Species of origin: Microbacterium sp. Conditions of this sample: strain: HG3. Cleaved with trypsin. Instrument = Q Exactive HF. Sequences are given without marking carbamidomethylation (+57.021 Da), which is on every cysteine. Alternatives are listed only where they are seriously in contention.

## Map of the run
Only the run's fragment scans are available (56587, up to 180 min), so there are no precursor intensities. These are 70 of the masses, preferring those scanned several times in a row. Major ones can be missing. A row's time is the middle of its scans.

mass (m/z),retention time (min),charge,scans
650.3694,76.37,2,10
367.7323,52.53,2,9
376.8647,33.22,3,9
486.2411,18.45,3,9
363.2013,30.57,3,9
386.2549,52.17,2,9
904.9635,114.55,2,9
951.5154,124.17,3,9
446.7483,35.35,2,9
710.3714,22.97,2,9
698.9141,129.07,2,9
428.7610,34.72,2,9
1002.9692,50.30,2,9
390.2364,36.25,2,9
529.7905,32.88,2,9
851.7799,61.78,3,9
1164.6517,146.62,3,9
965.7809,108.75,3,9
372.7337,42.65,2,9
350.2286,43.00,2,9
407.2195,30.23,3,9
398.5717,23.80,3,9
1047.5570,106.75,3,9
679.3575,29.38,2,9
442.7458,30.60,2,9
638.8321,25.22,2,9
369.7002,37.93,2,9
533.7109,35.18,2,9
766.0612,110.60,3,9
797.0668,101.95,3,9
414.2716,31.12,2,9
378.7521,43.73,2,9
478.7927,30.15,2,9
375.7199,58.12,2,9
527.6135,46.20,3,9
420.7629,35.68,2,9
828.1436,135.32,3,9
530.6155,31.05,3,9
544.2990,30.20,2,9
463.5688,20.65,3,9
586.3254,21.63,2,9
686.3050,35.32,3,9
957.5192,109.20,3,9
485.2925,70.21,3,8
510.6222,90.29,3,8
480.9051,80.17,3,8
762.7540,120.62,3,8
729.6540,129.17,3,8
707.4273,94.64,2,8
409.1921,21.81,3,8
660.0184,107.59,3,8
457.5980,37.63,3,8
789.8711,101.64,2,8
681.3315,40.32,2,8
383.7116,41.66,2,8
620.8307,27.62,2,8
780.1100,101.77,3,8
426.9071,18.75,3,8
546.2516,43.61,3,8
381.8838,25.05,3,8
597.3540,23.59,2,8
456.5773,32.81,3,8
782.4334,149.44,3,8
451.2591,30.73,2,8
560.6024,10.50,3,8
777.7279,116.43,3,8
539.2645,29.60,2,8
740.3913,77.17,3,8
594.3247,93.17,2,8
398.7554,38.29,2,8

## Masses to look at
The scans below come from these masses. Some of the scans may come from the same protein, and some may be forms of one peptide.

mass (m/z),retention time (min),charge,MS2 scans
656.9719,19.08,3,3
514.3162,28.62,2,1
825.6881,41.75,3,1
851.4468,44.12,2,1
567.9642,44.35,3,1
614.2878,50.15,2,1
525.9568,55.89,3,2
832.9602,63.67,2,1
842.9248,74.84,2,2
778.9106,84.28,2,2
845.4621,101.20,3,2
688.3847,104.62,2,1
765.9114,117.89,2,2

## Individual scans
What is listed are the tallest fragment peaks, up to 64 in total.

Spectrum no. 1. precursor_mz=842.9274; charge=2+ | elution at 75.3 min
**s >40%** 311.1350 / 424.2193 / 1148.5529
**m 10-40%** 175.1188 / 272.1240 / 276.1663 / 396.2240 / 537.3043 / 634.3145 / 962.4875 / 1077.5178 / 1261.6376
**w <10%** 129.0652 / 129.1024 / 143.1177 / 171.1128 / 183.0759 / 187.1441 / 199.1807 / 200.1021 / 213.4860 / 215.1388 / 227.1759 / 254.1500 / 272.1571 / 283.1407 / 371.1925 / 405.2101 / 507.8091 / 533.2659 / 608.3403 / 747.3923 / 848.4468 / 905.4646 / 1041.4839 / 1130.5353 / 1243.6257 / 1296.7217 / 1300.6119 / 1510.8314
Suggested sequence: [-17.0265]-QAQILADGGTITQETR
Estimated confidence: very high, 99%
Source protein: Aspartyl/glutamyl-tRNA(Asn/Gln) amidotransferase subunit B (gatB, A0A4Y4B2E5, Microbacterium maritypicum)
Assignments: y1 = 175.1188; y2 = 276.1663; y3 = 405.2101; y4 = 533.2659; y5 = 634.3145; y6 = 747.3923; y7 = 848.4468; y8 = 905.4646; y9 = 962.4875; y10 = 1077.5178; y11 = 1148.5529; y12 = 1261.6376; b2 = 183.0759; b3 = 311.1350; b4 = 424.2193; b5 = 537.3043; b6 = 608.3403; y11-H2O = 1130.5353; y12-H2O = 1243.6257; a3 = 283.1407; a4 = 396.2240; TI-CO internal = 187.1441; IL-CO internal = 199.1807; AQ internal = 200.1021; TI internal = 215.1388; IL internal = 227.1759

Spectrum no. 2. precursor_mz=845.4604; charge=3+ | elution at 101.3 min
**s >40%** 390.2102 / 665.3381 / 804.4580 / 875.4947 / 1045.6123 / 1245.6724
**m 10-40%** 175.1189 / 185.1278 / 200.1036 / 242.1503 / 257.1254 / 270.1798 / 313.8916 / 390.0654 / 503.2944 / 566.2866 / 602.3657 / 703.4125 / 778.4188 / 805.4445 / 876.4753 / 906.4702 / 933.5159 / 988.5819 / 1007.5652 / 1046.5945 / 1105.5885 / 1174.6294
Suggested sequence: AHAQSAVLQQALAAEGIATTVLGGTR
Estimated confidence: very high, 99%
Assignments: y1 = 175.1189; y4 = 390.2102; y5 = 503.2944; y6 = 602.3657; y7 = 703.4125; y8 = 804.4580; y9 = 875.4947; y10 = 988.5819; y11 = 1045.6123; y12 = 1174.6294; y13 = 1245.6724; b7 = 665.3381; b8 = 778.4188; b9 = 906.4702; b11 = 1105.5885; AL internal = 185.1278; AQ internal = 200.1036; LQ internal = 242.1503; QQ internal = 257.1254; VLG internal = 270.1798

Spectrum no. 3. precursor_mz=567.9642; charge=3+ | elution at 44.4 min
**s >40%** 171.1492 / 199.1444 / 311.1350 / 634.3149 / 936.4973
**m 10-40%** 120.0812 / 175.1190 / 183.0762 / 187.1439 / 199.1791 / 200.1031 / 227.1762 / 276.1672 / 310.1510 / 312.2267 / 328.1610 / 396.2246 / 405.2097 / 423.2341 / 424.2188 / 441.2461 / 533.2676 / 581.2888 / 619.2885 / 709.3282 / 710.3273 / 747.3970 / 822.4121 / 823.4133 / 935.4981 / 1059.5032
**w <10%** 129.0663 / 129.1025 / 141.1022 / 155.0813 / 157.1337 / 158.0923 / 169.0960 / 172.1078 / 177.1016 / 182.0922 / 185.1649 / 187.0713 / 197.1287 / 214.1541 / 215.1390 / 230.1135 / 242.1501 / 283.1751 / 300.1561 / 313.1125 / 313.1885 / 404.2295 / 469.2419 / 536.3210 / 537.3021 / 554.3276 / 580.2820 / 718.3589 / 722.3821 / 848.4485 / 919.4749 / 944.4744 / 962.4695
Compared with scan 1, this peptide measures about 17.03 Da heavier. Shared peaks include scan 1's y1, y2, y3, y4, y5, y6 and y7. Shifted by that mass: that scan's b2 to 200.1031, b3 to 328.1610, b4 to 441.2461, b5 to 554.3276.
Suggested sequence: QAQILADGGTITQETR
Estimated confidence: very high, 99%
Source protein: Aspartyl/glutamyl-tRNA(Asn/Gln) amidotransferase subunit B (gatB, A0A4Y4B2E5, Microbacterium maritypicum)
Assignments: y1 = 175.1190; y2 = 276.1672; y3 = 405.2097; y4 = 533.2676; y5 = 634.3149; y6 = 747.3970; y7 = 848.4485; b2 = 200.1031; b3 = 328.1610; b4 = 441.2461; b5 = 554.3276; y1-NH3 = 158.0923; y9-H2O = 944.4744; y10-H2O = 1059.5032; b2-H2O = 182.0922; b2-NH3 = 183.0762; b3-H2O = 310.1510; b3-NH3 = 311.1350; b4-H2O = 423.2341; b4-NH3 = 424.2188; b5-H2O = 536.3210; b5-NH3 = 537.3021; b7-H2O = 722.3821; a2 = 172.1078; AD internal = 187.0713; TI-CO internal = 187.1439; TI-H2O internal = 197.1287; IL-CO internal = 199.1791; QI-CO internal = 214.1541; TI internal = 215.1390; IL internal = 227.1762; TQ internal = 230.1135; QI internal = 242.1501; LAD internal = 300.1561; AQI internal = 313.1885
Another precursor seems to contribute: VVLLEQNYR [z=2] - b2 = 199.1444; b3 = 312.2267; y4 = 580.2820; y5 = 709.3282; y6 = 822.4121; y7 = 935.4981

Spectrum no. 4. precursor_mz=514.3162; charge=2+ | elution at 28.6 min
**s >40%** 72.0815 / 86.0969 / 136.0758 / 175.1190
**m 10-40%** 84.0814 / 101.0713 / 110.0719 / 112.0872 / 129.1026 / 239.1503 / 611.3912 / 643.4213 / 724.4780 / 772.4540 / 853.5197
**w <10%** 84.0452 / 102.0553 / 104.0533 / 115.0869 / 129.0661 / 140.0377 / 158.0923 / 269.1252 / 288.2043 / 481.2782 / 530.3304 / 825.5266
Suggested sequence: VRELILER
Estimated confidence: very high, 99%
Source protein: Aspartyl/glutamyl-tRNA(Asn/Gln) amidotransferase subunit B (gatB, A0A4Y4B2E5, Microbacterium maritypicum)
Assignments: y1 = 175.1190; y4 = 530.3304; y5 = 643.4213; y6 = 772.4540; b5 = 611.3912; b6 = 724.4780; b7 = 853.5197; y1-NH3 = 158.0923; b2-NH3 = 239.1503; b4-NH3 = 481.2782; a7 = 825.5266; Imm-V = 72.0815; Imm-E-H2O = 84.0452; Imm-L/I = 86.0969; Imm-E = 102.0553; Imm-R-NH3 = 112.0872

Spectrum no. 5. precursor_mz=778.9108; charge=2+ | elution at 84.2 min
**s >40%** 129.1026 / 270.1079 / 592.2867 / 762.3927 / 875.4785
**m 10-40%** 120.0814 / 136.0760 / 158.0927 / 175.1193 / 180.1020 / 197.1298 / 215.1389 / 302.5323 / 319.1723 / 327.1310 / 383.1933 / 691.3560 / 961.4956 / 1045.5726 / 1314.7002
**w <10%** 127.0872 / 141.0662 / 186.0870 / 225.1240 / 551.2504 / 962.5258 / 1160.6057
Suggested sequence: ELGPDGLIAVCLSGR
Estimated confidence: very high, 99%
Assignments: y1 = 175.1193; y3 = 319.1723; y5 = 592.2867; y6 = 691.3560; y7 = 762.3927; y8 = 875.4785; y10 = 1045.5726; y11 = 1160.6057; y1-NH3 = 158.0927; b2-H2O = 225.1240; b6-H2O = 551.2504; a2 = 215.1389; GPD internal = 270.1079; GPDG internal = 327.1310; LGPD internal = 383.1933

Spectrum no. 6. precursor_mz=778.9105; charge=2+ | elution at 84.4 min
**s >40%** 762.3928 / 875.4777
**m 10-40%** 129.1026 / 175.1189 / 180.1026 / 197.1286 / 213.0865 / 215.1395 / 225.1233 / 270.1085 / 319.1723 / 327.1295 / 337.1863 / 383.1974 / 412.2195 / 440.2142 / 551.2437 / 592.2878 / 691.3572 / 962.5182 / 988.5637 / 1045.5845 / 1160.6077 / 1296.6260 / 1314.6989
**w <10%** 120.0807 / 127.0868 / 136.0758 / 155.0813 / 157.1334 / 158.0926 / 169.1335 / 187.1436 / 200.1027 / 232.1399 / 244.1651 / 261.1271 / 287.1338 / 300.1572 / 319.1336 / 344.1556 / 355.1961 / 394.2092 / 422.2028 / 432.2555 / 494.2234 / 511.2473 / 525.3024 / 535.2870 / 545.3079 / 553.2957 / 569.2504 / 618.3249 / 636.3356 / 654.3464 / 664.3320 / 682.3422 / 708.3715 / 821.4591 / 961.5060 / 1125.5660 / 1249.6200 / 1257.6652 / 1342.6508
The same precursor as scan 5 and at about the same time. Recurring here: that scan's y1, y3, y5, y6, y7, y8, y10 and y11.
Suggested sequence: ELGPDGLIAVCLSGR
Estimated confidence: very high, 99%
Assignments: y1 = 175.1189; y2 = 232.1399; y3 = 319.1723; y4 = 432.2555; y5 = 592.2878; y6 = 691.3572; y7 = 762.3928; y8 = 875.4777; y9 = 988.5637; y10 = 1045.5845; y11 = 1160.6077; y12 = 1257.6652; b3 = 300.1572; b7 = 682.3422; b11 = 1125.5660; y1-NH3 = 158.0926; b2-H2O = 225.1233; b5-H2O = 494.2234; b6-H2O = 551.2437; b7-H2O = 664.3320; a2 = 215.1395; a7 = 654.3464; GP-CO internal = 127.0868; GP internal = 155.0813; PD internal = 213.0865; GPD internal = 270.1085; GPDG internal = 327.1295

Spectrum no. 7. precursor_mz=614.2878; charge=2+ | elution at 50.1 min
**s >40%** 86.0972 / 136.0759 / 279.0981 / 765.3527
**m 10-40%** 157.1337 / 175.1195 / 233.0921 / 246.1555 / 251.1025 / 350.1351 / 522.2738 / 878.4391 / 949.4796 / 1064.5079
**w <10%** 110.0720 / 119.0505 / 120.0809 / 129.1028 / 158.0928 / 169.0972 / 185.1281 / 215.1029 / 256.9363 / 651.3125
Suggested sequence: YDAINEFEAR
Estimated confidence: very high, 99%
Source protein: Polyphosphate kinase 2 family protein (NMQ05_14785, A0ACD4B4C7, Microbacterium maritypicum)
Assignments: y1 = 175.1195; y2 = 246.1555; y4 = 522.2738; y5 = 651.3125; y6 = 765.3527; y7 = 878.4391; y8 = 949.4796; y9 = 1064.5079; b2 = 279.0981; b3 = 350.1351; y1-NH3 = 158.0928; a2 = 251.1025; AI-CO internal = 157.1337; AI internal = 185.1281; Imm-L/I = 86.0972; Imm-F = 120.0809; Imm-Y = 136.0759

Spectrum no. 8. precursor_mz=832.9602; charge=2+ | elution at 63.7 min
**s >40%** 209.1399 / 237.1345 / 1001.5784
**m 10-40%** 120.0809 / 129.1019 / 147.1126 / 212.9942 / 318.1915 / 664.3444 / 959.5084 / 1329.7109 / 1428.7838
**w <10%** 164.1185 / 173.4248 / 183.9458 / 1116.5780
Suggested sequence: HVVGGVDPQGVALAAFK
Estimated confidence: high, 90%
Source protein: Polyphosphate kinase 2 family protein (NMQ05_14785, A0ACD4B4C7, Microbacterium maritypicum)
Assignments: y1 = 147.1126; y10 = 1001.5784; y14 = 1329.7109; y15 = 1428.7838; b2 = 237.1345; b7 = 664.3444; b12 = 1116.5780; y1-H2O = 129.1019; b3-H2O = 318.1915; a2 = 209.1399; Imm-F = 120.0809

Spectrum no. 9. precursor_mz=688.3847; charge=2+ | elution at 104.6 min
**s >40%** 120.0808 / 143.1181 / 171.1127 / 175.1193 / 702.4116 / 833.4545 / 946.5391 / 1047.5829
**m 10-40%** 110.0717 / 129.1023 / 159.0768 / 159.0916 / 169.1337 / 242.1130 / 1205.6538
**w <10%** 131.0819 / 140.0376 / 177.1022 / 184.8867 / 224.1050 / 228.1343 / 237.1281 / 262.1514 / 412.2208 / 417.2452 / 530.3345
Suggested sequence: GIGTTLMTALLER
Estimated confidence: very high, 99%
Source protein: N-acetyltransferase (MLI01_02470, A0A4Y4B3T7, Microbacterium maritypicum)
Assignments: y1 = 175.1193; y3 = 417.2452; y4 = 530.3345; y6 = 702.4116; y7 = 833.4545; y8 = 946.5391; y9 = 1047.5829; y11 = 1205.6538; b2 = 171.1127; b3 = 228.1343; b5-H2O = 412.2208; a2 = 143.1181; GT-CO internal = 131.0819; GT internal = 159.0768

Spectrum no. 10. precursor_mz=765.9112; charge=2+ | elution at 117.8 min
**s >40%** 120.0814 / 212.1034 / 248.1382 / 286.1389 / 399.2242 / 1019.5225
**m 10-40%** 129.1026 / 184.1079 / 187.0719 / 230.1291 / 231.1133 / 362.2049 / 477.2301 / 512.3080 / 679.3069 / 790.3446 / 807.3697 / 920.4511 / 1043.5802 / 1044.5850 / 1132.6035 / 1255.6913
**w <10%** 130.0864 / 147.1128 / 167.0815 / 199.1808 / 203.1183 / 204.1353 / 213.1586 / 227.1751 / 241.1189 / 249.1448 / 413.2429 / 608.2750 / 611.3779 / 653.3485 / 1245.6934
Suggested sequence: DAVLLVLQAMDSAGK
Estimated confidence: very high, 99%
Source protein: Polyphosphate kinase 2 family protein (NMQ05_14785, A0ACD4B4C7, Microbacterium maritypicum)
Assignments: y1 = 147.1128; y2 = 204.1353; y4 = 362.2049; y5 = 477.2301; y6 = 608.2750; y7 = 679.3069; y8 = 807.3697; y9 = 920.4511; y10 = 1019.5225; y11 = 1132.6035; y12 = 1245.6934; b2 = 187.0719; b3 = 286.1389; b4 = 399.2242; b5 = 512.3080; b6 = 611.3779; y1-H2O = 129.1026; y1-NH3 = 130.0864; y8-NH3 = 790.3446; LL-CO internal = 199.1808; VL internal = 213.1586; LL internal = 227.1751

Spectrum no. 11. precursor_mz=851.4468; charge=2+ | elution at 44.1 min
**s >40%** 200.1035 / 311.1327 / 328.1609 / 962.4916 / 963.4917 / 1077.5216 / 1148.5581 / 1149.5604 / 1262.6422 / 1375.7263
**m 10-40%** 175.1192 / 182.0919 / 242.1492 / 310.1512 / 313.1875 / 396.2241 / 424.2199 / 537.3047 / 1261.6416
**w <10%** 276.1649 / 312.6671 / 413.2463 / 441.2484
Same neutral mass as scan 3, in a different charge state and at about the same time. The peaks in common include scan 3's b2, b3, b4, y1 and y2.
Suggested sequence: QAQILADGGTITQETR
Estimated confidence: high, 90%
Source protein: Aspartyl/glutamyl-tRNA(Asn/Gln) amidotransferase subunit B (gatB, A0A4Y4B2E5, Microbacterium maritypicum)
Assignments: y1 = 175.1192; y2 = 276.1649; y9 = 962.4916; y10 = 1077.5216; y11 = 1148.5581; y12 = 1261.6416; b2 = 200.1035; b3 = 328.1609; b4 = 441.2484; b2-H2O = 182.0919; b3-H2O = 310.1512; b3-NH3 = 311.1327; b4-NH3 = 424.2199; b5-NH3 = 537.3047; QI internal = 242.1492; AQI internal = 313.1875; y9 13C = 963.4917

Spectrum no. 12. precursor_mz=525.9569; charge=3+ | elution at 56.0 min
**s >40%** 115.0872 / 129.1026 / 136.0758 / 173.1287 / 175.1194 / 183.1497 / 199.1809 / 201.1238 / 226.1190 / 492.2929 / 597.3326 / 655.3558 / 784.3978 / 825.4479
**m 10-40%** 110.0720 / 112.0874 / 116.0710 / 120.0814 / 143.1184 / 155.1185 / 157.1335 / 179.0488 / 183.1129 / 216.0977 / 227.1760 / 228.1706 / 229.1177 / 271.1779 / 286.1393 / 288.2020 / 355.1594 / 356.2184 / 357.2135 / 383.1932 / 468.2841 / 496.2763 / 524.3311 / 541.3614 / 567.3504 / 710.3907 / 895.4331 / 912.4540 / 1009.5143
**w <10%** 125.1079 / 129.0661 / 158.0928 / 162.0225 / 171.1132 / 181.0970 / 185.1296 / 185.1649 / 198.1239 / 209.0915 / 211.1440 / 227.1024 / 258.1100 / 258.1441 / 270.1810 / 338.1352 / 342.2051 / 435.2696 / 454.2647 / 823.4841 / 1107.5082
Suggested sequence: VKEPIPQEYGFLR
Estimated confidence: very high, 99%
Assignments: y1 = 175.1194; y2 = 288.2020; y3 = 435.2696; y4 = 492.2929; y5 = 655.3558; y6 = 784.3978; y7 = 912.4540; y8 = 1009.5143; b2 = 228.1706; b3 = 357.2135; b4 = 454.2647; b5 = 567.3504; y1-NH3 = 158.0928; y2-NH3 = 271.1779; y7-NH3 = 895.4331; b2-NH3 = 211.1440; PQE internal = 355.1594; KEPI internal = 468.2841; Imm-R-NH3 = 112.0874; Imm-F = 120.0814; Imm-Y = 136.0758

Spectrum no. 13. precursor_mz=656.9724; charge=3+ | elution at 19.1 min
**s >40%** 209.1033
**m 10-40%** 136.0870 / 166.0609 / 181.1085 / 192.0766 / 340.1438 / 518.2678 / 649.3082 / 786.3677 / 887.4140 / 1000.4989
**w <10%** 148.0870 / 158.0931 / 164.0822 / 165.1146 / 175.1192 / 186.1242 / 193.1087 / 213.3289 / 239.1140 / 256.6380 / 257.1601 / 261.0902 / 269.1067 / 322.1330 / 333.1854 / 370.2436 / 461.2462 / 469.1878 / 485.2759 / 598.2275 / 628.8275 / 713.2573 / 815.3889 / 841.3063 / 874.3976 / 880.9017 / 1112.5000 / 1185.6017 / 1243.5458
Suggested sequence: AHMEEDAGKLTHMGGATGR
Estimated confidence: very high, 99%
Source protein: Aspartyl/glutamyl-tRNA(Asn/Gln) amidotransferase subunit B (gatB, A0A4Y4B2E5, Microbacterium maritypicum)
Assignments: y1 = 175.1192; y3 = 333.1854; y5 = 461.2462; y6 = 518.2678; y7 = 649.3082; y8 = 786.3677; y9 = 887.4140; y10 = 1000.4989; y12 = 1185.6017; y13^2+ = 628.8275; y16^2+ = 815.3889; y17^2+ = 880.9017; b2 = 209.1033; b3 = 340.1438; b4 = 469.1878; b5 = 598.2275; b6 = 713.2573; b8 = 841.3063; y1-NH3 = 158.0931; b3-H2O = 322.1330; a2 = 181.1085; GK internal = 186.1242; TH internal = 239.1140; AGK internal = 257.1601; ME internal = 261.0902; HM internal = 269.1067; AGKL internal = 370.2436

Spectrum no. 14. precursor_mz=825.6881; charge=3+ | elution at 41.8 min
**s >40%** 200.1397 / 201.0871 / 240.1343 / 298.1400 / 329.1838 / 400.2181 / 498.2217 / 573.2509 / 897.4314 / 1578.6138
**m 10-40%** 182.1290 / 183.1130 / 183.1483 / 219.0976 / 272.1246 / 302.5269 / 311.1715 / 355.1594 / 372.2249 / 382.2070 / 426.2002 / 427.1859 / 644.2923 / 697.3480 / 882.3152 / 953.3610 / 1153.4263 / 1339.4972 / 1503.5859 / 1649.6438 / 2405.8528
Suggested sequence: KAEAPAEEAPAAADAEAAEAPAADAE plus a calcium ion in place of two protons (+37.947 Da), site not determined
Estimated confidence: high, 90%
Assignments: y2 = 219.0976; y6 = 573.2509; y7 = 644.2923; y9 = 882.3152; y10 = 953.3610; y12 = 1153.4263; y14 = 1339.4972; y17 = 1578.6138; y18 = 1649.6438; b2 = 200.1397; b3 = 329.1838; b4 = 400.2181; b7 = 697.3480; b9 = 897.4314; y2-H2O = 201.0871; b2-H2O = 182.1290; b2-NH3 = 183.1130; b3-H2O = 311.1715; b4-H2O = 382.2070; b5-H2O^2+ = 240.1343; a4 = 372.2249; AEA internal = 272.1246; EAP internal = 298.1400; PAAD internal = 355.1594; PAAAD internal = 426.2002; PAEE internal = 427.1859; PAEEA internal = 498.2217

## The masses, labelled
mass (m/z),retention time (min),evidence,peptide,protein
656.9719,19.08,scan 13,AHMEEDAGKLTHMGGATGR,gatB
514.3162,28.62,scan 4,VRELILER,gatB
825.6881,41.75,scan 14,"KAEAPAEEAPAAADAEAAEAPAADAE plus a calcium ion in place of two protons (+37.947 Da), site not determined",-
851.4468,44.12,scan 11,QAQILADGGTITQETR,gatB
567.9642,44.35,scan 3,QAQILADGGTITQETR,gatB
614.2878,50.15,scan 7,YDAINEFEAR,Polyphosphate kinase 2 family protein (A0ACD4B4C7)
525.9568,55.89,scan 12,VKEPIPQEYGFLR,-
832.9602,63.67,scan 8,HVVGGVDPQGVALAAFK,Polyphosphate kinase 2 family protein (A0ACD4B4C7)
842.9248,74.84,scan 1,[-17.0265]-QAQILADGGTITQETR,gatB
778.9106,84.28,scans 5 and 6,ELGPDGLIAVCLSGR,-
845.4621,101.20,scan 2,AHAQSAVLQQALAAEGIATTVLGGTR,-
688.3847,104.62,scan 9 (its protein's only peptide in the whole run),GIGTTLMTALLER,N-acetyltransferase (A0A4Y4B3T7) (rests on one peptide)
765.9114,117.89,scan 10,DAVLLVLQAMDSAGK,Polyphosphate kinase 2 family protein (A0ACD4B4C7)

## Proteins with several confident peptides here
- Scans 1, 3, 4, 11 and 13: 3 peptides of Aspartyl/glutamyl-tRNA(Asn/Gln) amidotransferase subunit B (gatB, A0A4Y4B2E5, Microbacterium maritypicum). These scans cover residues 140-158, 263-278 and 494-501 of its 504 residues.
- Scans 7, 8 and 10: 3 peptides of Polyphosphate kinase 2 family protein (NMQ05_14785, A0ACD4B4C7, Microbacterium maritypicum). These scans cover residues 65-79, 85-101 and 155-164 of its 280 residues.